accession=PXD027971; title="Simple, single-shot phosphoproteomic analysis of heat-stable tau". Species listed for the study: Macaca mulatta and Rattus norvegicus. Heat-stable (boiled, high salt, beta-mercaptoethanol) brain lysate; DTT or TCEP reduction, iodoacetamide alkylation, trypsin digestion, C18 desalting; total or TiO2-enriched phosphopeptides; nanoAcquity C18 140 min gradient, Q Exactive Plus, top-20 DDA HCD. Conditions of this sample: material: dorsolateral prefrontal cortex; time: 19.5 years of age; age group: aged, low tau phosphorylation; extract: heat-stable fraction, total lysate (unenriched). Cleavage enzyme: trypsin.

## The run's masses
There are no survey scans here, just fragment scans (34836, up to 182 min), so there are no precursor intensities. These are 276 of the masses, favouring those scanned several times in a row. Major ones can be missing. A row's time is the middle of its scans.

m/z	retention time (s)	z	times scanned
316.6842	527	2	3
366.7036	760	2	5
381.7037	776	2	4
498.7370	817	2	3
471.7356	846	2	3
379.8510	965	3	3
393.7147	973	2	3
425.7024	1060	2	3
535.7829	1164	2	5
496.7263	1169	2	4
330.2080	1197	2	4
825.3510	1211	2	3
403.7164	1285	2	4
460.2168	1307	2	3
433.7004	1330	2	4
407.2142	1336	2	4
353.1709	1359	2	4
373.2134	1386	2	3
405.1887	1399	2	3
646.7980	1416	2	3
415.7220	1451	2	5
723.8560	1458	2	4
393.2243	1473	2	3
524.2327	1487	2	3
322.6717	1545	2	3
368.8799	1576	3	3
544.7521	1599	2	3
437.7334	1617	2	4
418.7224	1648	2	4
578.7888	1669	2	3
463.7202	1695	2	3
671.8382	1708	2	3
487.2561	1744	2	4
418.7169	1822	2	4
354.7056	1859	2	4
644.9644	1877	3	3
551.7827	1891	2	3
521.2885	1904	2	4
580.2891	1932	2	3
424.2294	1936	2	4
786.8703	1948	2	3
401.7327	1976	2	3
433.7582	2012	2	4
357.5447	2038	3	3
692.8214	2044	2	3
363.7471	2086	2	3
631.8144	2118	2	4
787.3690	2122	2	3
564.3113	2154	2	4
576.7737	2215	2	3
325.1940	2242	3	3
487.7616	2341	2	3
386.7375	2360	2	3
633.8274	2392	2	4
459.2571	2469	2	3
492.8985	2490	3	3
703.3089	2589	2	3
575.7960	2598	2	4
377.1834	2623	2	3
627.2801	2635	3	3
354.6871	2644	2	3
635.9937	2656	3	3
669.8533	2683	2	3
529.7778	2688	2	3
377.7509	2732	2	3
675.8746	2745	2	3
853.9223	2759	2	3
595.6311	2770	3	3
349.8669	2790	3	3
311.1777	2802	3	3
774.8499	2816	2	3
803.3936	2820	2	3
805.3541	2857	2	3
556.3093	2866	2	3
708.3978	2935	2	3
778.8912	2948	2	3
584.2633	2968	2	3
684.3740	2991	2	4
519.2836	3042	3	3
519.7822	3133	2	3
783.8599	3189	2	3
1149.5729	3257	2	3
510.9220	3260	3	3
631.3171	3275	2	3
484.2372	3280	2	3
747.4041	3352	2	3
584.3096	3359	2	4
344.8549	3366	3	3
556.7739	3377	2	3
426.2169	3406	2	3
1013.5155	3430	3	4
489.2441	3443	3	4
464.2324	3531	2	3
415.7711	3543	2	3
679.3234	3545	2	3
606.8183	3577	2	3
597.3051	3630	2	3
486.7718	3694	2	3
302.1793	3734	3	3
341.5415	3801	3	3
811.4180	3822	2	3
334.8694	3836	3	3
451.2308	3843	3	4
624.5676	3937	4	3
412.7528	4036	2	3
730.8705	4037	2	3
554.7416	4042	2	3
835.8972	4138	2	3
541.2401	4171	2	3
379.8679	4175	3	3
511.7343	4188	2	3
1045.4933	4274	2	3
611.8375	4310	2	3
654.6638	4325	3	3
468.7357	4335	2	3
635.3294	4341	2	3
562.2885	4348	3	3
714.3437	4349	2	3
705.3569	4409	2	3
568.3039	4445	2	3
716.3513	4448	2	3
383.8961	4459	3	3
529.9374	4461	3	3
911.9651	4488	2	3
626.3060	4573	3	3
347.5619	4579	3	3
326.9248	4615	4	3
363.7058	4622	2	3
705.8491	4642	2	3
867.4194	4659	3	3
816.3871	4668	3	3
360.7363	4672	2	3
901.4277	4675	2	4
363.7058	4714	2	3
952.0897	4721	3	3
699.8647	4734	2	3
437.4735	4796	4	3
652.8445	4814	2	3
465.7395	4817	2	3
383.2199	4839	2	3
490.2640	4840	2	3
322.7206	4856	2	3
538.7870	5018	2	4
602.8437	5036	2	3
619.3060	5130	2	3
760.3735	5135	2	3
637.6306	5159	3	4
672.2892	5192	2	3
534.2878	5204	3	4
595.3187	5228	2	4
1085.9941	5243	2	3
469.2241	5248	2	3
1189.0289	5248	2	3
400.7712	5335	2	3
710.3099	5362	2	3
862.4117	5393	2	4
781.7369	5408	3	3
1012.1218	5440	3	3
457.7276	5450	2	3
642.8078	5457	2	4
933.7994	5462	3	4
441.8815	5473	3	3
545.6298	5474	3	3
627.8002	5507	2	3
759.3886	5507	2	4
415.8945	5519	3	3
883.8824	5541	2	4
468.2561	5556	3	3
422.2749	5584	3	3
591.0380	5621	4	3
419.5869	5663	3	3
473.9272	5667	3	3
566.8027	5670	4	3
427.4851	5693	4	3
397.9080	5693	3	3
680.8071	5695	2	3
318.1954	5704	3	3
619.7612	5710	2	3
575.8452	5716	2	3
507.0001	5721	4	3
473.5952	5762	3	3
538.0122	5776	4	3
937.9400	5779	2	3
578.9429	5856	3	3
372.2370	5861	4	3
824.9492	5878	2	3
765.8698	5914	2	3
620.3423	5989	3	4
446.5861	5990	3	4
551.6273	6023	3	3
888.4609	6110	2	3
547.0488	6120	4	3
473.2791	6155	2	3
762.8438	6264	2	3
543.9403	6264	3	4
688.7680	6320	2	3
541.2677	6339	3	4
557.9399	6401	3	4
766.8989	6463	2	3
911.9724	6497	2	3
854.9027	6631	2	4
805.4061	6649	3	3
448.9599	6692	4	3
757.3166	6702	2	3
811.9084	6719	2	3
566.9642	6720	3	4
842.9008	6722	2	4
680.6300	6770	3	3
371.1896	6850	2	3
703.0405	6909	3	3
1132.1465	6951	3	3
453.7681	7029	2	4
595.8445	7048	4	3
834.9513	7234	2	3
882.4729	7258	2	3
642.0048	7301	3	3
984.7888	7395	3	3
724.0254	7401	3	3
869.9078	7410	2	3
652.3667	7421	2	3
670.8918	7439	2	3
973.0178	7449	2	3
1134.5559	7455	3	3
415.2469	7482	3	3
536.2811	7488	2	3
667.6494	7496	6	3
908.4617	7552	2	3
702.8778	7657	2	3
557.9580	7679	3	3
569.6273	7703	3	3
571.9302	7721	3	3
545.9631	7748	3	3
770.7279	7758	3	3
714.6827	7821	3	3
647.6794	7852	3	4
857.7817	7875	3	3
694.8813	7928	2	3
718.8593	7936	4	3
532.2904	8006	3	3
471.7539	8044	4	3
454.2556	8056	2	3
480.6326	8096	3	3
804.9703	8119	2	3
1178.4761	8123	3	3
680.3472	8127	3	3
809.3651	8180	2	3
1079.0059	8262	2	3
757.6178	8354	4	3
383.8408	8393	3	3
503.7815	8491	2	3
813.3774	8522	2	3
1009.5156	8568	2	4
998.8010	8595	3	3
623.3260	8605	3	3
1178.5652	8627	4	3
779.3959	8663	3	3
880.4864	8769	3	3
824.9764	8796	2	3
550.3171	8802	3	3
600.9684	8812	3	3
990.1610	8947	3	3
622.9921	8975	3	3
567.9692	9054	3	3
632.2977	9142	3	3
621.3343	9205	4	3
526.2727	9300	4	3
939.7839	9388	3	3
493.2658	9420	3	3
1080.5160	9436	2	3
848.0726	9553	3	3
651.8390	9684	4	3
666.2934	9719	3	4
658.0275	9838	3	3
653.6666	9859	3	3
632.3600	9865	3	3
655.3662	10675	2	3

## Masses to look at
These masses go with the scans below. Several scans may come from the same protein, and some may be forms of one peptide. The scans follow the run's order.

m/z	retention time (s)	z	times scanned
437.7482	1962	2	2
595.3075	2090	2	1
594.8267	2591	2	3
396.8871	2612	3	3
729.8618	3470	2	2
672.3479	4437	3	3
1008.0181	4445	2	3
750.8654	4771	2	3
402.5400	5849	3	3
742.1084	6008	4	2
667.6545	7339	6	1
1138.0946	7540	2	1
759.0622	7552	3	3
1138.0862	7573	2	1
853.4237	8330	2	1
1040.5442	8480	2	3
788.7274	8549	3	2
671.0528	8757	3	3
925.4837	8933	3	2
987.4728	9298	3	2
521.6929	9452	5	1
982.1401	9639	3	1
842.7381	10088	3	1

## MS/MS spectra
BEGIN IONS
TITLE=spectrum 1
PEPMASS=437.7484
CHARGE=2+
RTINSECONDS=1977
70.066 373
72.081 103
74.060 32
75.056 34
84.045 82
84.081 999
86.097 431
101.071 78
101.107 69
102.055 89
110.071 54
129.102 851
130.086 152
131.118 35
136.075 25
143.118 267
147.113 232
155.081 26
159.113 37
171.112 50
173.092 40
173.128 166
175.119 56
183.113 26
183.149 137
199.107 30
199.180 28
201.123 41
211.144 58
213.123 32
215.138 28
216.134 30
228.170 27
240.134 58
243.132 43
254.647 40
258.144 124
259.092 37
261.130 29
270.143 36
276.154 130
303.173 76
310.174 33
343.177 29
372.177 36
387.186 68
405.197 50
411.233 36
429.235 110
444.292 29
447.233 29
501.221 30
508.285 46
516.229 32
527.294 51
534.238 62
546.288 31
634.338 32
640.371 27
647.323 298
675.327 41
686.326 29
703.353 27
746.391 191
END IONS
Best hit: KVLEEEK (near certain, 99%)
Annotation: 147.113 (y1), 276.154 (y2), 405.197 (y3), 534.238 (y4), 647.323 (y5), 746.391 (y6), 228.170 (b2), 129.102 (y1-H2O), 130.086 (y1-NH3), 258.144 (y2-H2O), 387.186 (y3-H2O), 516.229 (y4-H2O), 211.144 (b2-NH3), 101.107 (a1), 429.235 (p-NH3++), 372.177 (internal LEE), 501.221 (internal LEEE), 72.081 (imm(V)), 84.045 (imm(E-H2O)), 84.081 (imm(K-NH3)), 86.097 (imm(L/I)), 102.055 (imm(E))

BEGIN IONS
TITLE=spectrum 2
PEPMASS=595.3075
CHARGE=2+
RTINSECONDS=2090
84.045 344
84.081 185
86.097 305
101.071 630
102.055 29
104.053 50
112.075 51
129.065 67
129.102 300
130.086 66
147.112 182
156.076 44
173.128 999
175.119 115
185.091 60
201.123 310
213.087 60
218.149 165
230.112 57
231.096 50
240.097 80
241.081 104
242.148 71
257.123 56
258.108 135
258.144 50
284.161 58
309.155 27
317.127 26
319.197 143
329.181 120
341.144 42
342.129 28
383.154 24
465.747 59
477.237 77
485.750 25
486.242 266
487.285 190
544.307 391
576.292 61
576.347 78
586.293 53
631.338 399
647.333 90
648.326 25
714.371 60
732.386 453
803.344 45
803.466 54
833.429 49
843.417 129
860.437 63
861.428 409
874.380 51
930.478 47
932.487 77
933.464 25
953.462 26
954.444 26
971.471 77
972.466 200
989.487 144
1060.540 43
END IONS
Best hit: SLQQ[Deamidated]TSGPATAK (near certain, 98%)
Annotation: 147.112 (y1), 218.149 (y2), 319.197 (y3), 487.285 (y5), 544.307 (y6), 631.338 (y7), 732.386 (y8), 861.428 (y9), 989.487 (y10), 201.123 (b2), 329.181 (b3), 972.466 (b10), 129.102 (y1-H2O), 130.086 (y1-NH3), 714.371 (y8-H2O), 843.417 (y9-H2O), 971.471 (y10-H2O), 486.242 (y10-H2O++), 954.444 (b10-H2O), 173.128 (a2), 586.293 (p-H2O++), 213.087 (internal Q[Deamidated]T-H2O), 230.112 (internal QQ[Deamidated]-CO), 231.096 (internal Q[Deamidated]T), 242.148 (internal LQ), 258.108 (internal QQ[Deamidated]), 84.045 (imm(Q-NH3)), 84.081 (imm(K-NH3)), 86.097 (imm(L/I)), 101.071 (imm(Q))

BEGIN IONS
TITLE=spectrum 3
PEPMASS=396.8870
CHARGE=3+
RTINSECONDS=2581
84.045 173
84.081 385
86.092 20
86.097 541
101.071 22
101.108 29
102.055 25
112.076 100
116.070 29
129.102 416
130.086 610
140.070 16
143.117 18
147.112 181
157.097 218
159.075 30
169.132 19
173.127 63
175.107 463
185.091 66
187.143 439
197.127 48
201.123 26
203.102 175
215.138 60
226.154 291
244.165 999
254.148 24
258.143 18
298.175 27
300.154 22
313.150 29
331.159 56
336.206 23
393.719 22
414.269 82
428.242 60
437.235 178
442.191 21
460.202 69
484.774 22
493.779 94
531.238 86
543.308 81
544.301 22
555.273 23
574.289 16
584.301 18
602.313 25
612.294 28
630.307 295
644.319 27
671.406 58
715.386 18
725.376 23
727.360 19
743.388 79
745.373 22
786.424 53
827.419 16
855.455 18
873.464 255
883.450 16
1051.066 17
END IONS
Best hit: TTISDKEAVPK (near certain, 99%)
Annotation: 147.112 (y1), 244.165 (y2), 414.269 (y4), 543.308 (y5), 671.406 (y6), 336.206 (y6++), 786.424 (y7), 393.719 (y7++), 873.464 (y8), 437.235 (y8++), 493.779 (y9++), 544.301 (y10++), 203.102 (b2), 129.102 (y1-H2O), 130.086 (y1-NH3), 226.154 (y2-H2O), 855.455 (y8-H2O), 484.774 (y9-H2O++), 185.091 (b2-H2O), 298.175 (b3-H2O), 175.107 (a2), 169.132 (internal VP-CO), 173.127 (internal IS-CO), 187.143 (internal TI-CO), 197.127 (internal VP), 201.123 (internal IS), 215.138 (internal TI), 258.143 (internal KE), 300.154 (internal EAV), 313.150 (internal SDK-H2O), 331.159 (internal SDK), 460.202 (internal SDKE), 84.045 (imm(E-H2O)), 84.081 (imm(K-NH3)), 86.097 (imm(L/I)), 101.108 (imm(K)), 102.055 (imm(E))

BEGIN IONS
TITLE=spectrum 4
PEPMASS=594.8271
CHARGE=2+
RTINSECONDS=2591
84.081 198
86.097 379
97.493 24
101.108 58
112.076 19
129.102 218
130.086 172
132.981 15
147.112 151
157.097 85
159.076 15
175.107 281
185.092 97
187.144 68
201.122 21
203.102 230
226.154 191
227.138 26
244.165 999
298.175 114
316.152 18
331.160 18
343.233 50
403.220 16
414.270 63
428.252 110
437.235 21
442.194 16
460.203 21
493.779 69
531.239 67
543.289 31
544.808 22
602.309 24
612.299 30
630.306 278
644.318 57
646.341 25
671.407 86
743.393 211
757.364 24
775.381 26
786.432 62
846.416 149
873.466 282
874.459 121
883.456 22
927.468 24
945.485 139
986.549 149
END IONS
The same neutral mass as scan 3, at another charge and at about the same time. Shared peaks include scan 3's y1, y2, y4, y6, y7, y8, y8++ and y9++.
Best hit: TTISDKEAVPK (near certain, 99%)
Annotation: 147.112 (y1), 244.165 (y2), 343.233 (y3), 414.270 (y4), 671.407 (y6), 786.432 (y7), 873.466 (y8), 437.235 (y8++), 986.549 (y9), 493.779 (y9++), 203.102 (b2), 403.220 (b4), 646.341 (b6), 775.381 (b7), 846.416 (b8), 945.485 (b9), 129.102 (y1-H2O), 130.086 (y1-NH3), 226.154 (y2-H2O), 227.138 (y2-NH3), 185.092 (b2-H2O), 298.175 (b3-H2O), 757.364 (b7-H2O), 927.468 (b9-H2O), 175.107 (a2), 201.122 (internal IS), 316.152 (internal ISD), 331.160 (internal SDK), 428.252 (internal KEAV), 460.203 (internal SDKE), 84.081 (imm(K-NH3)), 86.097 (imm(L/I)), 101.108 (imm(K))

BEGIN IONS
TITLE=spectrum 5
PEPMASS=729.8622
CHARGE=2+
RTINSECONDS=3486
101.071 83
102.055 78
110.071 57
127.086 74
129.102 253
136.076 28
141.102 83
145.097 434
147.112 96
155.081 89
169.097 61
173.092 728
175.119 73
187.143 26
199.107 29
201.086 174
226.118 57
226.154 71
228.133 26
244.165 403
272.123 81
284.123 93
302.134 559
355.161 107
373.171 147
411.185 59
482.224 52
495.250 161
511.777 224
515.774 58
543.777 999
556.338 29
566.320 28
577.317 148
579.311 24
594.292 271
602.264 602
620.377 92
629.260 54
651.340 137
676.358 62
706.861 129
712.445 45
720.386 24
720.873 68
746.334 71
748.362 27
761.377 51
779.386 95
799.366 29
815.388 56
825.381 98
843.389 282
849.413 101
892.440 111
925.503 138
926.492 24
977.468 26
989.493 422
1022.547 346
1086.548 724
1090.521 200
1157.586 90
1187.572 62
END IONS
Best hit: TAEAPPSEAM[Oxidation]TLPK (near certain, 99%)
Annotation: 147.112 (y1), 244.165 (y2), 892.440 (y8), 989.493 (y9), 495.250 (y9++), 1086.548 (y10), 543.777 (y10++), 1157.586 (y11), 173.092 (b2), 302.134 (b3), 373.171 (b4), 129.102 (y1-H2O), 226.154 (y2-H2O), 1022.547 (y10-CH4SO), 511.777 (y10-CH4SO++), 155.081 (b2-H2O), 284.123 (b3-H2O), 355.161 (b4-H2O), 145.097 (a2), 141.102 (internal AP-CO), 169.097 (internal AP), 201.086 (internal AE), 272.123 (internal AEA), 411.185 (internal PPSE), 482.224 (internal PPSEA), 629.260 (internal PPSEAM[Oxidation]), 102.055 (imm(E))

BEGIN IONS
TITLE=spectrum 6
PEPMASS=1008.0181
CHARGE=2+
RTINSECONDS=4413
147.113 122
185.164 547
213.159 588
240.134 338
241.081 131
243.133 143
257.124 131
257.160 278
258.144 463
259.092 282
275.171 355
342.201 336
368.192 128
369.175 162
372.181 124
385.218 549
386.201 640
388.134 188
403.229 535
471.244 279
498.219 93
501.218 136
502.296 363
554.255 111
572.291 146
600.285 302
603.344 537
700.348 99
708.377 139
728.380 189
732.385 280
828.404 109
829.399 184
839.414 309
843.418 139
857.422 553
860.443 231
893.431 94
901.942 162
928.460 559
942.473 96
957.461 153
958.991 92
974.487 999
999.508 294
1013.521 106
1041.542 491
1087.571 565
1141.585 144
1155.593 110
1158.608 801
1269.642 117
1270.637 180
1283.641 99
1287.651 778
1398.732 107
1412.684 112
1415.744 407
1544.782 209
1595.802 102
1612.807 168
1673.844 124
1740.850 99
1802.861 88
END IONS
Best hit: VLEEEKEAINQETVQQK (near certain, 99%)
Annotation: 147.113 (y1), 275.171 (y2), 403.229 (y3), 502.296 (y4), 603.344 (y5), 732.385 (y6), 860.443 (y7), 974.487 (y8), 1087.571 (y9), 1158.608 (y10), 1287.651 (y11), 1415.744 (y12), 708.377 (y12++), 1544.782 (y13), 1802.861 (y15), 901.942 (y15++), 213.159 (b2), 342.201 (b3), 471.244 (b4), 600.285 (b5), 728.380 (b6), 857.422 (b7), 928.460 (b8), 1041.542 (b9), 1155.593 (b10), 1283.641 (b11), 1412.684 (b12), 1612.807 (b14), 1740.850 (b15), 257.160 (y2-H2O), 258.144 (y2-NH3), 385.218 (y3-H2O), 386.201 (y3-NH3), 843.418 (y7-NH3), 957.461 (y8-NH3), 1141.585 (y10-NH3), 1269.642 (y11-H2O), 893.431 (y15-NH3++), 839.414 (b7-H2O), 185.164 (a2), 572.291 (a5), 999.508 (p-NH3++), 241.081 (internal EE-H2O), 243.133 (internal LE), 257.124 (internal QQ), 259.092 (internal EE), 388.134 (internal EEE), 501.218 (internal LEEE), 1270.637 (y11-H2O iso1)

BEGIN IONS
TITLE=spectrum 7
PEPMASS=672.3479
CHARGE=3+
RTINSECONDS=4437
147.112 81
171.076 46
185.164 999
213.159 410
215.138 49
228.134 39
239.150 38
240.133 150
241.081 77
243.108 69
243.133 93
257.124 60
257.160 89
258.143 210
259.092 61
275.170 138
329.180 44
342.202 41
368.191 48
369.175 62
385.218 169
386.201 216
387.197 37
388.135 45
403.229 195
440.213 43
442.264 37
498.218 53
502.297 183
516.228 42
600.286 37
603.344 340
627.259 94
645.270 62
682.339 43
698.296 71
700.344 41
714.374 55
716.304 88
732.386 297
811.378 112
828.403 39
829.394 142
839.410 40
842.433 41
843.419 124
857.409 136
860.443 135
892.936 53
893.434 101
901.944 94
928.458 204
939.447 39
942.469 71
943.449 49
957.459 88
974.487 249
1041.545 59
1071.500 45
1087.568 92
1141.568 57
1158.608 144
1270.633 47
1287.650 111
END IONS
Same neutral mass as scan 6, in a different charge state and at about the same time. Shared peaks include that scan's y5, y6, y7, y8, y9, y10, y11 and y15++.
Best hit: VLEEEKEAINQETVQQK (near certain, 99%)
Annotation: 147.112 (y1), 275.170 (y2), 403.229 (y3), 502.297 (y4), 603.344 (y5), 732.386 (y6), 860.443 (y7), 974.487 (y8), 1087.568 (y9), 1158.608 (y10), 1287.650 (y11), 901.944 (y15++), 213.159 (b2), 342.202 (b3), 600.286 (b5), 928.458 (b8), 1041.545 (b9), 257.160 (y2-H2O), 258.143 (y2-NH3), 385.218 (y3-H2O), 386.201 (y3-NH3), 714.374 (y6-H2O), 842.433 (y7-H2O), 843.419 (y7-NH3), 957.459 (y8-NH3), 1270.633 (y11-NH3), 892.936 (y15-H2O++), 893.434 (y15-NH3++), 839.410 (b7-H2O), 185.164 (a2), 215.138 (internal LE-CO), 228.134 (internal IN), 241.081 (internal EE-H2O), 243.108 (internal NQ), 243.133 (internal LE), 257.124 (internal QQ), 259.092 (internal EE), 329.180 (internal KEA), 388.135 (internal EEE), 442.264 (internal KEAI), 516.228 (internal EEEK)

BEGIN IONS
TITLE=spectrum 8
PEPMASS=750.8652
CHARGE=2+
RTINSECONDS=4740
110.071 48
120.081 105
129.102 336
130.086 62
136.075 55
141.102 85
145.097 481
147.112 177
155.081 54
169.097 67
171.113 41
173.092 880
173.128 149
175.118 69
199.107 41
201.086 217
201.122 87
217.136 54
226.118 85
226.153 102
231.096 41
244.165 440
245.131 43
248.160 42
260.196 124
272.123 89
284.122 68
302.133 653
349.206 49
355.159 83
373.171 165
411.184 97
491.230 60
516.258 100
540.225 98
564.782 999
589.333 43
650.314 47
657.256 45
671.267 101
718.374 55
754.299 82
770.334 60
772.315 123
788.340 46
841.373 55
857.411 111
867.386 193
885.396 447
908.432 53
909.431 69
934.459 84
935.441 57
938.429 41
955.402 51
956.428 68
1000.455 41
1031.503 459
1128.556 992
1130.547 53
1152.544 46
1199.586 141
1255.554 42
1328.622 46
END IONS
Best hit: TAEAPPSEEMTLPK (near certain, 99%)
Annotation: 147.112 (y1), 244.165 (y2), 589.333 (y5), 718.374 (y6), 934.459 (y8), 1031.503 (y9), 516.258 (y9++), 1128.556 (y10), 564.782 (y10++), 1199.586 (y11), 1328.622 (y12), 173.092 (b2), 302.133 (b3), 373.171 (b4), 129.102 (y1-H2O), 130.086 (y1-NH3), 226.153 (y2-H2O), 155.081 (b2-H2O), 284.122 (b3-H2O), 355.159 (b4-H2O), 145.097 (a2), 141.102 (internal AP-CO), 169.097 (internal AP), 201.086 (internal AE), 272.123 (internal AEA), 411.184 (internal PPSE), 540.225 (internal PPSEE), 671.267 (internal PPSEEM)

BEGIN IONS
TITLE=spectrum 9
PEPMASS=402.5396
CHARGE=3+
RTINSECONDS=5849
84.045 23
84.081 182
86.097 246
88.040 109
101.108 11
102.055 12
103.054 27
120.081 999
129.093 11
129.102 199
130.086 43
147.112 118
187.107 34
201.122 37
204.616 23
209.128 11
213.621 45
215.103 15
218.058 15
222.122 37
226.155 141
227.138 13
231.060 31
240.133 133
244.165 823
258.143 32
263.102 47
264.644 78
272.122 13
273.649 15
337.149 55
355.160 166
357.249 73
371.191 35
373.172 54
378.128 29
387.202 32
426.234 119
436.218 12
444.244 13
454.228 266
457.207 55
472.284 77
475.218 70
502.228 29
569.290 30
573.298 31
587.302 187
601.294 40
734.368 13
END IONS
Best hit: EKDVFDDIPK (near certain, 99%)
Annotation: 147.112 (y1), 244.165 (y2), 357.249 (y3), 587.302 (y5), 734.368 (y6), 258.143 (b2), 373.172 (b3), 129.102 (y1-H2O), 130.086 (y1-NH3), 226.155 (y2-H2O), 227.138 (y2-NH3), 569.290 (y5-H2O), 240.133 (b2-H2O), 355.160 (b3-H2O), 454.228 (b4-H2O), 601.294 (b5-H2O), 102.055 (a1), 187.107 (internal DV-CO), 215.103 (internal DV), 231.060 (internal DD), 263.102 (internal FD), 378.128 (internal FDD), 84.045 (imm(E-H2O)), 84.081 (imm(K-NH3)), 86.097 (imm(L/I)), 88.040 (imm(D)), 101.108 (imm(K)), 120.081 (imm(F))

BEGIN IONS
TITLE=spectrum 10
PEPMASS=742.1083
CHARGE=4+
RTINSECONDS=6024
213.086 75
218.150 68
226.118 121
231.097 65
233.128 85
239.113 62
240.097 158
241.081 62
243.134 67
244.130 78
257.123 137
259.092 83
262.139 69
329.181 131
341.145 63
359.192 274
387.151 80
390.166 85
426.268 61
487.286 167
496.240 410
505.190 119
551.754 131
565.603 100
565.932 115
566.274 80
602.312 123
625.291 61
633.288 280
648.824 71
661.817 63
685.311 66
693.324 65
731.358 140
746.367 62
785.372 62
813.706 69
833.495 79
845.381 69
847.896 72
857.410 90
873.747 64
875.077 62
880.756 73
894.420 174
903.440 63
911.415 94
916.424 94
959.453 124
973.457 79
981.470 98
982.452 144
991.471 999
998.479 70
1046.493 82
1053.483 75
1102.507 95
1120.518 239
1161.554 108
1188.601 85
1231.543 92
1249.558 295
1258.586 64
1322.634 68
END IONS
Best hit: SLQQTSGPATAKDGFNIEEPYEDKPDK (very likely, 90%)
Annotation: 262.139 (y2), 359.192 (y3), 487.286 (y4), 602.312 (y5), 731.358 (y6), 894.420 (y7), 991.471 (y8), 496.240 (y8++), 1120.518 (y9), 1249.558 (y10), 329.181 (b3), 244.130 (y2-H2O), 973.457 (y8-H2O), 1102.507 (y9-H2O), 551.754 (y9-H2O++), 1231.543 (y10-H2O), 685.311 (b7-NH3), 213.086 (internal PD), 226.118 (internal GPA), 231.097 (internal EE-CO), 241.081 (internal EE-H2O), 243.134 (internal IE), 257.123 (internal QQ), 259.092 (internal EE), 390.166 (internal EPY), 505.190 (internal PYED), 633.288 (internal PYEDK)

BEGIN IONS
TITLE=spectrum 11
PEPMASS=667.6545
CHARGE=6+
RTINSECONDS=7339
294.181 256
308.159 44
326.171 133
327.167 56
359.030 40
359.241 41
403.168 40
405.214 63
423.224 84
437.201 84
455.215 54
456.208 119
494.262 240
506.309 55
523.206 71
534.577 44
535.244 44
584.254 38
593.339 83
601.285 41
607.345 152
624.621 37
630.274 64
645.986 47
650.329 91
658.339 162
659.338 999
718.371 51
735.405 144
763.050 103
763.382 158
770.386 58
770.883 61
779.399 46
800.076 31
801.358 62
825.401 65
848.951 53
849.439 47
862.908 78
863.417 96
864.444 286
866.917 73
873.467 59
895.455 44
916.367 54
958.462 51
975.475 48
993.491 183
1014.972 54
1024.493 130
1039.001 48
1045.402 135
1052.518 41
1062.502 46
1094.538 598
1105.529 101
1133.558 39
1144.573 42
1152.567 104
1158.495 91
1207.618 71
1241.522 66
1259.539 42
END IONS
Best hit: MEFHDQQELTPSAAEPLDTKEEESEKQSKPGEDLK (very likely, 90%)
Annotation: 658.339 (y6), 873.467 (y8), 866.917 (y15++), 1039.001 (y18++), 763.050 (y20+++), 916.367 (b7), 1045.402 (b8), 523.206 (b8++), 1158.495 (b9), 1259.539 (b10), 630.274 (b10++), 1241.522 (b10-H2O), 763.382 (y20+++ iso1)

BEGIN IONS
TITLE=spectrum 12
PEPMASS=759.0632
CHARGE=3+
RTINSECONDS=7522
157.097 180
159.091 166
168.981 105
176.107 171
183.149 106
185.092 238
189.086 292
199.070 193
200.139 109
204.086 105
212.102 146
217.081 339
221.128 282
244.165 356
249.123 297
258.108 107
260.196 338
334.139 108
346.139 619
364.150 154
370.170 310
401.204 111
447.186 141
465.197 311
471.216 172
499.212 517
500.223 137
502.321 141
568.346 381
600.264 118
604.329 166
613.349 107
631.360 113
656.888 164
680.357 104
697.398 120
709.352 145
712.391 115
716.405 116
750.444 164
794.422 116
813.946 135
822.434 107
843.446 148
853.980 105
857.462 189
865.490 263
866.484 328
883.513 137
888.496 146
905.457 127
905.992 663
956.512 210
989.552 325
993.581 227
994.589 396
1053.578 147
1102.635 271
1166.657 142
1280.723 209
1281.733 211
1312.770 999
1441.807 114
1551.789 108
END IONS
Best hit: DTFTPSGQEPILTEKELELK (near certain, 99%)
Annotation: 260.196 (y2), 502.321 (y4), 631.360 (y5), 888.496 (y7), 989.552 (y8), 1102.635 (y9), 1312.770 (y11), 656.888 (y11++), 1441.807 (y12), 813.946 (y14++), 857.462 (y15++), 905.992 (y16++), 956.512 (y17++), 217.081 (b2), 364.150 (b3), 465.197 (b4), 613.349 (y5-H2O), 199.070 (b2-H2O), 346.139 (b3-H2O), 447.186 (b4-H2O), 189.086 (a2), 157.097 (internal PS-CO), 185.092 (internal PS), 221.128 (internal TF-CO), 249.123 (internal TF), 258.108 (internal QE), 370.170 (internal PSGQ), 499.212 (internal PSGQE)

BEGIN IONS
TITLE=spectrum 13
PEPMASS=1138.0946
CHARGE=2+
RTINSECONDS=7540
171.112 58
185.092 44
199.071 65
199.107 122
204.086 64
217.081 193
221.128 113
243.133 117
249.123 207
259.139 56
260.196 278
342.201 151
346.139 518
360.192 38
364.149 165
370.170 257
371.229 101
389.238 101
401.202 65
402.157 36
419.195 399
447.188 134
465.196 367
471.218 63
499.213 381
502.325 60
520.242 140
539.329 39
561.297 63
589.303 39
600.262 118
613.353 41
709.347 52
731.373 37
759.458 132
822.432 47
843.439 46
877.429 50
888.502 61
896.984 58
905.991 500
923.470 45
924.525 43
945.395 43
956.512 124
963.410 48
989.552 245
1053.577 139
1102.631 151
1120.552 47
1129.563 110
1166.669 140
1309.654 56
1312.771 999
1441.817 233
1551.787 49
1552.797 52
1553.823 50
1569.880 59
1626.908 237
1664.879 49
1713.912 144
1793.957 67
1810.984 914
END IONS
The same neutral mass as scan 12, in a different charge state and at about the same time. Shared peaks include scan 12's y4, y7, y8, y9, y11, y12, y16++ and y17++.
Best hit: DTFTPSGQEPILTEKELELK (very likely, 90%)
Annotation: 260.196 (y2), 389.238 (y3), 502.325 (y4), 759.458 (y6), 888.502 (y7), 989.552 (y8), 1102.631 (y9), 1312.771 (y11), 1441.817 (y12), 1569.880 (y13), 1626.908 (y14), 1713.912 (y15), 1810.984 (y16), 905.991 (y16++), 956.512 (y17++), 217.081 (b2), 364.149 (b3), 465.196 (b4), 963.410 (b9), 371.229 (y3-H2O), 613.353 (y5-H2O), 1793.957 (y16-NH3), 896.984 (y16-H2O++), 199.071 (b2-H2O), 346.139 (b3-H2O), 447.188 (b4-H2O), 945.395 (b9-H2O), 1129.563 (p-NH3++), 171.112 (internal TP-CO), 185.092 (internal PS), 199.107 (internal TP), 221.128 (internal TF-CO), 243.133 (internal EL), 249.123 (internal TF), 370.170 (internal PSGQ), 499.213 (internal PSGQE)

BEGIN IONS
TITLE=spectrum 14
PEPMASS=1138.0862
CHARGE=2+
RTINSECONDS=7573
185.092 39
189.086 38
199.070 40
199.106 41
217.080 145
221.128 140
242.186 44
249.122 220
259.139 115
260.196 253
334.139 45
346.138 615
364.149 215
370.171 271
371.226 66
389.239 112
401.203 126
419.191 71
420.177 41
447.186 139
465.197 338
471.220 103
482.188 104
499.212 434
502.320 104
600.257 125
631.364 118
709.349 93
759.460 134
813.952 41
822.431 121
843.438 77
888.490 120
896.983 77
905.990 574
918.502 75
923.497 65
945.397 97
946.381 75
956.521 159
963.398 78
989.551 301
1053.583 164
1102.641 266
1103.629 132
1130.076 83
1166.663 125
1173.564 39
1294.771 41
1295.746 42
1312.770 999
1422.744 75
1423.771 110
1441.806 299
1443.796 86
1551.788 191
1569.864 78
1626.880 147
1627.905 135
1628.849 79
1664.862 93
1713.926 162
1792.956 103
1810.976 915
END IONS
The same neutral mass as scan 12, at another charge. Shared peaks include that scan's y7, y8, y9, y11, y12, y14++, y16++ and y17++.
Best hit: DTFTPSGQEPILTEKELELK (near certain, 99%)
Annotation: 260.196 (y2), 389.239 (y3), 502.320 (y4), 631.364 (y5), 759.460 (y6), 888.490 (y7), 989.551 (y8), 1102.641 (y9), 1312.770 (y11), 1441.806 (y12), 1569.864 (y13), 1626.880 (y14), 813.952 (y14++), 1713.926 (y15), 1810.976 (y16), 905.990 (y16++), 956.521 (y17++), 217.080 (b2), 364.149 (b3), 465.197 (b4), 963.398 (b9), 242.186 (y2-H2O), 371.226 (y3-H2O), 1294.771 (y11-H2O), 1295.746 (y11-NH3), 1792.956 (y16-H2O), 896.983 (y16-H2O++), 199.070 (b2-H2O), 346.138 (b3-H2O), 447.186 (b4-H2O), 945.397 (b9-H2O), 946.381 (b9-NH3), 189.086 (a2), 185.092 (internal PS), 199.106 (internal TP), 221.128 (internal TF-CO), 249.122 (internal TF), 370.171 (internal PSGQ), 499.212 (internal PSGQE)

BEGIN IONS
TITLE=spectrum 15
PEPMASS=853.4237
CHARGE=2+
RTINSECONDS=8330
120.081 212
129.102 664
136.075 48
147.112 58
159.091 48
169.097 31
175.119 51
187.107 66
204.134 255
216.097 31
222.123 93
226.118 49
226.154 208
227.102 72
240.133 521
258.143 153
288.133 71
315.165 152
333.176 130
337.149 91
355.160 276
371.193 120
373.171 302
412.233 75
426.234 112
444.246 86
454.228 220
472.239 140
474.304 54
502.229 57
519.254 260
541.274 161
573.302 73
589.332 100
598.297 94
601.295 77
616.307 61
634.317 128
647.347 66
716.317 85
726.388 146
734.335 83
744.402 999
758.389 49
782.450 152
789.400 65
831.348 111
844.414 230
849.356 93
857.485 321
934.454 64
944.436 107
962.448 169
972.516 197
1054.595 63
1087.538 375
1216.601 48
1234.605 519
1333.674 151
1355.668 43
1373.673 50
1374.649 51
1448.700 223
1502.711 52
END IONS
Against scan 9, this peptide measures about 500.24 Da heavier. Recurring here: scan 9's b2, b3 and y1. Shifted by that mass: that scan's y2 to 744.402 (y6 here), y3 to 857.485 (y7 here), y5 to 1087.538 (y9 here), y6 to 1234.605 (y10 here).
Best hit: EKDVFDDIPKWEGK (near certain, 99%)
Annotation: 147.112 (y1), 204.134 (y2), 333.176 (y3), 519.254 (y4), 647.347 (y5), 744.402 (y6), 857.485 (y7), 972.516 (y8), 1087.538 (y9), 1234.605 (y10), 1333.674 (y11), 1448.700 (y12), 258.143 (b2), 373.171 (b3), 472.239 (b4), 734.335 (b6), 849.356 (b7), 962.448 (b8), 1373.673 (b11), 1502.711 (b12), 129.102 (y1-H2O), 187.107 (y2-NH3), 315.165 (y3-H2O), 502.229 (y4-NH3), 726.388 (y6-H2O), 1216.601 (y10-H2O), 240.133 (b2-H2O), 355.160 (b3-H2O), 454.228 (b4-H2O), 601.295 (b5-H2O), 716.317 (b6-H2O), 831.348 (b7-H2O), 944.436 (b8-H2O), 1355.668 (b11-H2O), 444.246 (a4), 934.454 (a8), 844.414 (p-H2O++), 226.154 (internal PK), 412.233 (internal PKW), 541.274 (internal PKWE), 598.297 (internal PKWEG), 120.081 (imm(F)), 159.091 (imm(W))

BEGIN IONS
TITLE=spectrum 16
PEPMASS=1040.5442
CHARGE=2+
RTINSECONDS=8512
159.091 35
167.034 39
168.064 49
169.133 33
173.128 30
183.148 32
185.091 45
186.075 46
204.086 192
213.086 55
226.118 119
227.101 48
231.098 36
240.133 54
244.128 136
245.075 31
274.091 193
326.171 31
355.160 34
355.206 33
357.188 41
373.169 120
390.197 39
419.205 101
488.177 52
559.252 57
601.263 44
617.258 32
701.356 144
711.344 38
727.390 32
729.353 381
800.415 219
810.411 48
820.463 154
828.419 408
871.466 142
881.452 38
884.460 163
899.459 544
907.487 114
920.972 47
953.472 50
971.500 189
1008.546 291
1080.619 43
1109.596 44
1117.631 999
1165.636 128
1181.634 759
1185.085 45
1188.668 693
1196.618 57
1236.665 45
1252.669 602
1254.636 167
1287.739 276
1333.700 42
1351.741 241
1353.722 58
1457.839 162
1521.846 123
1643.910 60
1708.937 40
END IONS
Best hit: KDEWGLVAPISPGPLTPM[Oxidation]R (near certain, 99%)
Annotation: 419.205 (y3), 884.460 (y8), 971.500 (y9), 1181.634 (y11), 1252.669 (y12), 1351.741 (y13), 1521.846 (y15), 244.128 (b2), 373.169 (b3), 559.252 (b4), 729.353 (b6), 828.419 (b7), 899.459 (b8), 1109.596 (b10), 1196.618 (b11), 355.206 (y3-CH4SO), 820.463 (y8-CH4SO), 953.472 (y9-H2O), 1117.631 (y11-CH4SO), 1188.668 (y12-CH4SO), 1287.739 (y13-CH4SO), 1457.839 (y15-CH4SO), 226.118 (b2-H2O), 227.101 (b2-NH3), 355.160 (b3-H2O), 711.344 (b6-H2O), 810.411 (b7-H2O), 881.452 (b8-H2O), 1333.700 (b13-NH3), 871.466 (b17-NH3++), 701.356 (a6), 1008.546 (p-CH4SO++), 185.091 (internal SP), 245.075 (internal DE), 357.188 (internal WGL), 488.177 (internal DEWG), 159.091 (imm(W))

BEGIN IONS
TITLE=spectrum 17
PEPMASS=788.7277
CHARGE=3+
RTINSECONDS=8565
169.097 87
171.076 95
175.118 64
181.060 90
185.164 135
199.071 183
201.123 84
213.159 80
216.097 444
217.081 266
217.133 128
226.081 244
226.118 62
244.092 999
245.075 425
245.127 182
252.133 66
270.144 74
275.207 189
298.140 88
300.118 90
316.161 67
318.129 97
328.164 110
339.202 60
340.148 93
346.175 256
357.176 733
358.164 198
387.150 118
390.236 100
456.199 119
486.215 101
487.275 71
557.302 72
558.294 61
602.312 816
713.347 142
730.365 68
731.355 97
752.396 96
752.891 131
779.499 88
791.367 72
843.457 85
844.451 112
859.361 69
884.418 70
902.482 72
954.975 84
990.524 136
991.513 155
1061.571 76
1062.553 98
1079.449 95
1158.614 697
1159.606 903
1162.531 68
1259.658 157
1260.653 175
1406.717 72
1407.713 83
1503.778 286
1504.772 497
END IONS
Best hit: NEIVTDTSPFTPAFLQ[Deamidated]PDDKK (very likely, 90%)
Annotation: 275.207 (y2), 390.236 (y3), 602.312 (y5), 731.355 (y6), 844.451 (y7), 991.513 (y8), 1062.553 (y9), 1159.606 (y10), 1260.653 (y11), 1407.713 (y12), 1504.772 (y13), 752.891 (y13++), 954.975 (y17++), 244.092 (b2), 357.176 (b3), 557.302 (b5), 713.347 (y6-H2O), 226.081 (b2-H2O), 340.148 (b3-NH3), 216.097 (a2), 169.097 (internal PA), 185.164 (internal IV-CO), 199.071 (internal TD-H2O), 201.123 (internal VT), 213.159 (internal IV), 217.081 (internal TD), 217.133 (internal PF-CO), 245.127 (internal PF), 252.133 (internal TPA-H2O), 270.144 (internal TPA), 300.118 (internal TDT-H2O), 318.129 (internal TDT), 346.175 (internal PFT), 558.294 (internal PAFLQ[Deamidated])

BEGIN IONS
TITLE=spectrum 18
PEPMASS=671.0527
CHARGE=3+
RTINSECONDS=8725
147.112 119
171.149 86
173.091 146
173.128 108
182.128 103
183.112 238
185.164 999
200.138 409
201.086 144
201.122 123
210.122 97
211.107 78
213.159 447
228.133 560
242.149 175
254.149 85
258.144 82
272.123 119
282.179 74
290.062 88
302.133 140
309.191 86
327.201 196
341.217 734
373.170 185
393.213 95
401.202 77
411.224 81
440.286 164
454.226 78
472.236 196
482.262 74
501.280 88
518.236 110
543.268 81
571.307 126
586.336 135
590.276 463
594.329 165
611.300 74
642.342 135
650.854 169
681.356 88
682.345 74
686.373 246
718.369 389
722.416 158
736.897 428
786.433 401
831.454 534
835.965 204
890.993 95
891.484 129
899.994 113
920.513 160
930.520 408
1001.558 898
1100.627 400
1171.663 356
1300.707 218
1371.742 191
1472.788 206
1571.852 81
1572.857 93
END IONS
Best hit: IVQVVTAEAVAVLKGEQEK (near certain, 99%)
Annotation: 147.112 (y1), 590.276 (y5), 718.369 (y6), 831.454 (y7), 930.520 (y8), 1001.558 (y9), 501.280 (y9++), 1100.627 (y10), 1171.663 (y11), 586.336 (y11++), 1300.707 (y12), 650.854 (y12++), 1371.742 (y13), 686.373 (y13++), 1472.788 (y14), 736.897 (y14++), 1571.852 (y15), 786.433 (y15++), 835.965 (y16++), 899.994 (y17++), 213.159 (b2), 341.217 (b3), 440.286 (b4), 258.144 (y2-H2O), 642.342 (y12-NH3++), 890.993 (y17-H2O++), 891.484 (y17-NH3++), 185.164 (a2), 173.091 (internal TA), 173.128 (internal VT-CO), 183.112 (internal VT-H2O), 200.138 (internal VQ-CO), 201.086 (internal AE), 201.122 (internal VT), 228.133 (internal VQ), 242.149 (internal AVA), 272.123 (internal AEA), 302.133 (internal TAE), 327.201 (internal VQV), 373.170 (internal TAEA), 401.202 (internal VTAE), 1572.857 (y15 iso1)

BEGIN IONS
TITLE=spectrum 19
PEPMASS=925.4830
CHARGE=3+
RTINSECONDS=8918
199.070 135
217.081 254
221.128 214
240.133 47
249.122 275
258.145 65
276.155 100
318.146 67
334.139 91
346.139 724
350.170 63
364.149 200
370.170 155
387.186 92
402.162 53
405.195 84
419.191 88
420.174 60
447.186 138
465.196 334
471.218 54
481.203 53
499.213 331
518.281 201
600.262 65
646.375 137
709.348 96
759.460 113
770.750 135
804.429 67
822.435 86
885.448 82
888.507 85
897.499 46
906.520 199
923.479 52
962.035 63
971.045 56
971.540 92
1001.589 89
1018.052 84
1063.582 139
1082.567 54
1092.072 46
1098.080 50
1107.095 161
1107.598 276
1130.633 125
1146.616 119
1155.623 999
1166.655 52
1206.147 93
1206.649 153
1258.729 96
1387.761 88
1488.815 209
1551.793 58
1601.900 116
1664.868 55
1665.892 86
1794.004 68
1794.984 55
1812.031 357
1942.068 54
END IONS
Compared with scan 13, this peptide measures about 499.25 Da heavier. The peaks in common include that scan's b2, b3 and b4. Moved by the same mass: that scan's y2 to 759.460 (y6 here), y3 to 888.507 (y7 here), y4 to 1001.589 (y8 here), y6 to 1258.729 (y10 here), y7 to 1387.761 (y11 here).
Best hit: DTFTPSGQEPILTEKELELKLEEK (near certain, 99%)
Annotation: 276.155 (y2), 405.195 (y3), 518.281 (y4), 646.375 (y5), 759.460 (y6), 888.507 (y7), 1001.589 (y8), 1130.633 (y9), 1258.729 (y10), 1387.761 (y11), 1488.815 (y12), 1601.900 (y13), 1812.031 (y15), 906.520 (y15++), 971.045 (y16++), 1063.582 (y18++), 1107.095 (y19++), 1155.623 (y20++), 1206.147 (y21++), 804.429 (y21+++), 217.081 (b2), 364.149 (b3), 465.196 (b4), 258.145 (y2-H2O), 387.186 (y3-H2O), 962.035 (y16-H2O++), 1146.616 (y20-H2O++), 199.070 (b2-H2O), 346.139 (b3-H2O), 447.186 (b4-H2O), 221.128 (internal TF-CO), 249.122 (internal TF), 350.170 (internal TFT), 370.170 (internal PSGQ), 402.162 (internal SGQE), 499.213 (internal PSGQE), 971.540 (y16++ iso1), 1107.598 (y19++ iso1), 1206.649 (y21++ iso1)

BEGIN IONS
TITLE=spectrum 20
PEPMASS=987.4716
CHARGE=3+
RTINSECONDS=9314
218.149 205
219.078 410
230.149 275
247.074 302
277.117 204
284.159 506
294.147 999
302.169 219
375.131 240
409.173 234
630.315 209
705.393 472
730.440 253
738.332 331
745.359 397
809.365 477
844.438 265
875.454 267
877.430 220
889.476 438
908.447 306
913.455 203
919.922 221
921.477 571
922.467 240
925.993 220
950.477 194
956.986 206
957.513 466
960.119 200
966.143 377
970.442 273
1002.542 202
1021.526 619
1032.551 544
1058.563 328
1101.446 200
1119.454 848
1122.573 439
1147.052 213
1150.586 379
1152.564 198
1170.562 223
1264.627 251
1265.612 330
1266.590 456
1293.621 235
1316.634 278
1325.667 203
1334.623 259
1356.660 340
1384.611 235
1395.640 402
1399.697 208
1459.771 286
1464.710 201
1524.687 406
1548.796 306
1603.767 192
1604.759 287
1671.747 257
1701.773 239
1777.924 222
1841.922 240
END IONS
Best hit: DMQGTEEEKAPPALFGHTLVASLEDM[Oxidation]K (near certain, 99%)
Annotation: 294.147 (y2), 409.173 (y3), 738.332 (y6), 809.365 (y7), 908.447 (y8), 1021.526 (y9), 1122.573 (y10), 630.315 (y11++), 1316.634 (y12), 1841.922 (y17), 921.477 (y17++), 956.986 (y18++), 1293.621 (y24++), 247.074 (b2), 375.131 (b3), 1119.454 (b10), 1384.611 (b13), 1701.773 (b16), 919.922 (b17++), 970.442 (b18++), 230.149 (y2-CH4SO), 277.117 (y2-NH3), 844.438 (y8-CH4SO), 1058.563 (y10-CH4SO), 889.476 (y17-CH4SO++), 1101.446 (b10-H2O), 1147.052 (b22-NH3++), 219.078 (a2)

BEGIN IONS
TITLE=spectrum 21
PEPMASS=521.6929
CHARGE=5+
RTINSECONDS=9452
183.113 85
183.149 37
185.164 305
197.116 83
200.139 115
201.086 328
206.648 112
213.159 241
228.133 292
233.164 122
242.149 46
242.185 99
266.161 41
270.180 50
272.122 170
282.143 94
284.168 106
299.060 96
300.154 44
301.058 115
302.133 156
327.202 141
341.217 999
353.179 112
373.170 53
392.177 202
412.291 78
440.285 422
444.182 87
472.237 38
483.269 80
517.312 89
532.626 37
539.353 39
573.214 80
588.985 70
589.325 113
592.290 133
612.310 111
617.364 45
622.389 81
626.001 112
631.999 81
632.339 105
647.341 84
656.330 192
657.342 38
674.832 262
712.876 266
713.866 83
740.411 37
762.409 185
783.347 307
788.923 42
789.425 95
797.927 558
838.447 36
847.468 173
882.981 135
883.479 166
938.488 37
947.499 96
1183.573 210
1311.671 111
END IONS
Against scan 18, this peptide measures about 593.29 Da heavier. Shared peaks include that scan's b2, b3 and b4. Moved by the same mass, divided by the ion's charge: that scan's y1 to 740.411 (y6 here), y5 to 1183.573 (y10 here), y6 to 1311.671 (y11 here), y9++ to 797.927 (y14++ here), y11++ to 882.981 (y16++ here).
Best hit: IVQVVTAEAVAVLKGEQEKEAQHK (near certain, 99%)
Annotation: 284.168 (y2), 483.269 (y4), 612.310 (y5), 740.411 (y6), 1183.573 (y10), 592.290 (y10++), 1311.671 (y11), 656.330 (y11++), 712.876 (y12++), 762.409 (y13++), 797.927 (y14++), 847.468 (y15++), 882.981 (y16++), 588.985 (y16+++), 947.499 (y17++), 631.999 (y17+++), 213.159 (b2), 341.217 (b3), 440.285 (b4), 539.353 (b5), 266.161 (y2-H2O), 647.341 (y11-H2O++), 788.923 (y14-H2O++), 789.425 (y14-NH3++), 838.447 (y15-H2O++), 938.488 (y17-H2O++), 622.389 (b6-H2O), 185.164 (a2), 412.291 (a4), 200.139 (internal VQ-CO), 201.086 (internal AE), 228.133 (internal VQ), 242.149 (internal AVA), 242.185 (internal LK), 270.180 (internal VAV), 272.122 (internal AEA), 282.143 (internal EAV-H2O), 300.154 (internal EAV), 302.133 (internal TAE), 327.202 (internal VQV), 373.170 (internal TAEA), 589.325 (y16+++ iso1), 632.339 (y17+++ iso1), 883.479 (y16++ iso1)

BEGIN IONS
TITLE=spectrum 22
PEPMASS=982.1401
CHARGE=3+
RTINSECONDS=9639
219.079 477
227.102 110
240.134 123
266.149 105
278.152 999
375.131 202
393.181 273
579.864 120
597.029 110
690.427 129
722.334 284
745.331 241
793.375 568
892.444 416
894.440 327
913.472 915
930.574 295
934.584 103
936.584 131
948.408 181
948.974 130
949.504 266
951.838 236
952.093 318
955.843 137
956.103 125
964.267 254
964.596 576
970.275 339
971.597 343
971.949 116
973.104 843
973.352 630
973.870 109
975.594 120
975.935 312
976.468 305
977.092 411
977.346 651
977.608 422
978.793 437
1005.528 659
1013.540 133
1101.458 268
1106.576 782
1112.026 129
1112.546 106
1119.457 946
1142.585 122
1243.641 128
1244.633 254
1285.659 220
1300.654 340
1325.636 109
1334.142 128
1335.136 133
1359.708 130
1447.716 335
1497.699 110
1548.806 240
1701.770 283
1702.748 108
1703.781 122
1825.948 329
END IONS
Relative to scan 20, the neutral mass is about 15.99 Da lighter. Shared peaks include scan 20's b3, b10 and b16. Shifted by that mass: scan 20's y2 to 278.152, y3 to 393.181, y6 to 722.334, y7 to 793.375, y8 to 892.444.
Best hit: DMQGTEEEKAPPALFGHTLVASLEDMK (very likely, 90%)
Annotation: 278.152 (y2), 393.181 (y3), 722.334 (y6), 793.375 (y7), 892.444 (y8), 1005.528 (y9), 1106.576 (y10), 1243.641 (y11), 1300.654 (y12), 1447.716 (y13), 1825.948 (y17), 913.472 (y17++), 1285.659 (y24++), 375.131 (b3), 1119.457 (b10), 1497.699 (b14), 1701.770 (b16), 1112.026 (b21++), 1334.142 (b25++), 1101.458 (b10-H2O), 1325.636 (b25-NH3++), 219.079 (a2), 976.468 (p-NH3+++), 266.149 (internal APP)

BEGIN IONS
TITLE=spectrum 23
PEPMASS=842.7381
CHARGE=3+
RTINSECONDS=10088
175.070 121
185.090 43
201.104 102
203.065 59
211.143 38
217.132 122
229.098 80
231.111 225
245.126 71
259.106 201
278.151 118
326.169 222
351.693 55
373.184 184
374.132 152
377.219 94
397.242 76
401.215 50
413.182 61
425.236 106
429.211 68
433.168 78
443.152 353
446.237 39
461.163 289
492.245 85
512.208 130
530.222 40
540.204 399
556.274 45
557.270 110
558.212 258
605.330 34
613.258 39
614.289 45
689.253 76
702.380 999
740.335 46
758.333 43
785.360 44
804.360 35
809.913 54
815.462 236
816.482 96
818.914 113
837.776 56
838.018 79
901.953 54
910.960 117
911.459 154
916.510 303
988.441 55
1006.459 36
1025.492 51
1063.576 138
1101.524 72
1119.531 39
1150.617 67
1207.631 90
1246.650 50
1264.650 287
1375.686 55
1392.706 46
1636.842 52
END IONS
Best hit: QFDSPMPSPFQGGSFTLPLDVMK (near certain, 99%)
Annotation: 278.151 (y2), 377.219 (y3), 492.245 (y4), 605.330 (y5), 702.380 (y6), 351.693 (y6++), 815.462 (y7), 916.510 (y8), 1063.576 (y9), 1150.617 (y10), 1207.631 (y11), 1264.650 (y12), 1392.706 (y13), 1636.842 (y15), 818.914 (y15++), 910.960 (y17++), 1246.650 (y12-H2O), 1375.686 (y13-NH3), 809.913 (y15-H2O++), 901.953 (y17-H2O++), 259.106 (b2-NH3), 374.132 (b3-NH3), 461.163 (b4-NH3), 558.212 (b5-NH3), 689.253 (b6-NH3), 175.070 (internal DS-CO), 185.090 (internal SP), 201.104 (internal PM-CO), 203.065 (internal DS), 211.143 (internal LP), 217.132 (internal PF-CO), 229.098 (internal PM), 245.126 (internal PF), 326.169 (internal PLD), 373.184 (internal PFQ), 413.182 (internal SPMP), 425.236 (internal PLDV), 429.211 (internal PSPF), 556.274 (internal PLDVM), 557.270 (internal PSPFQ), 614.289 (internal PSPFQG), 911.459 (y17++ iso1)

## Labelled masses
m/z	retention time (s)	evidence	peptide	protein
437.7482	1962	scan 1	KVLEEEK	Microtubule-associated protein (G7N8T0)
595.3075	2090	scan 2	SLQQ[Deamidated]TSGPATAK	Microtubule-associated protein (G7N8T0)
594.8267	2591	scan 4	TTISDKEAVPK	Microtubule-associated protein (G7N8T0)
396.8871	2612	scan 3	TTISDKEAVPK	Microtubule-associated protein (G7N8T0)
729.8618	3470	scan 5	TAEAPPSEAM[Oxidation]TLPK	a variant or close relative of Microtubule-associated protein (G7N8T0)
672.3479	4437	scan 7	VLEEEKEAINQETVQQK	Microtubule-associated protein (G7N8T0)
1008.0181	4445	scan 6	VLEEEKEAINQETVQQK	Microtubule-associated protein (G7N8T0)
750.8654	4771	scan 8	TAEAPPSEEMTLPK	Microtubule-associated protein (G7N8T0)
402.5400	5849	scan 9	EKDVFDDIPK	Microtubule-associated protein (G7N8T0)
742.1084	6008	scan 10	SLQQTSGPATAKDGFNIEEPYEDKPDK	Microtubule-associated protein (G7N8T0)
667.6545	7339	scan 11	MEFHDQQELTPSAAEPLDTKEEESEKQSKPGEDLK	Microtubule-associated protein (G7N8T0)
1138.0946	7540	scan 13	DTFTPSGQEPILTEKELELK	Microtubule-associated protein (G7N8T0)
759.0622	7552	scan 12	DTFTPSGQEPILTEKELELK	Microtubule-associated protein (G7N8T0)
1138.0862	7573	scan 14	DTFTPSGQEPILTEKELELK	Microtubule-associated protein (G7N8T0)
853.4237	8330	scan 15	EKDVFDDIPKWEGK	Microtubule-associated protein (G7N8T0)
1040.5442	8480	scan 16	KDEWGLVAPISPGPLTPM[Oxidation]R	Microtubule-associated protein (G7N8T0)
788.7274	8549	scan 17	NEIVTDTSPFTPAFLQ[Deamidated]PDDKK	Microtubule-associated protein (G7N8T0)
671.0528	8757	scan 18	IVQVVTAEAVAVLKGEQEK	Microtubule-associated protein (G7N8T0)
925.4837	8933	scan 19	DTFTPSGQEPILTEKELELKLEEK	Microtubule-associated protein (G7N8T0)
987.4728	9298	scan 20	DMQGTEEEKAPPALFGHTLVASLEDM[Oxidation]K	Microtubule-associated protein (G7N8T0)
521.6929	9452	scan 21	IVQVVTAEAVAVLKGEQEKEAQHK	Microtubule-associated protein (G7N8T0)
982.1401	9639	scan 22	DMQGTEEEKAPPALFGHTLVASLEDMK	Microtubule-associated protein (G7N8T0)
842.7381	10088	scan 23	QFDSPMPSPFQGGSFTLPLDVMK	Microtubule-associated protein (G7N8T0)

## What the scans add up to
- Scans 1, 2, 3, 4, 5, 6, 7, 8, 9, 10, 11, 12, 13, 14, 15, 16, 17, 18, 19, 20, 21, 22 and 23: 18 peptides of Microtubule-associated protein (EGK_04746, G7N8T0) or of its close relatives.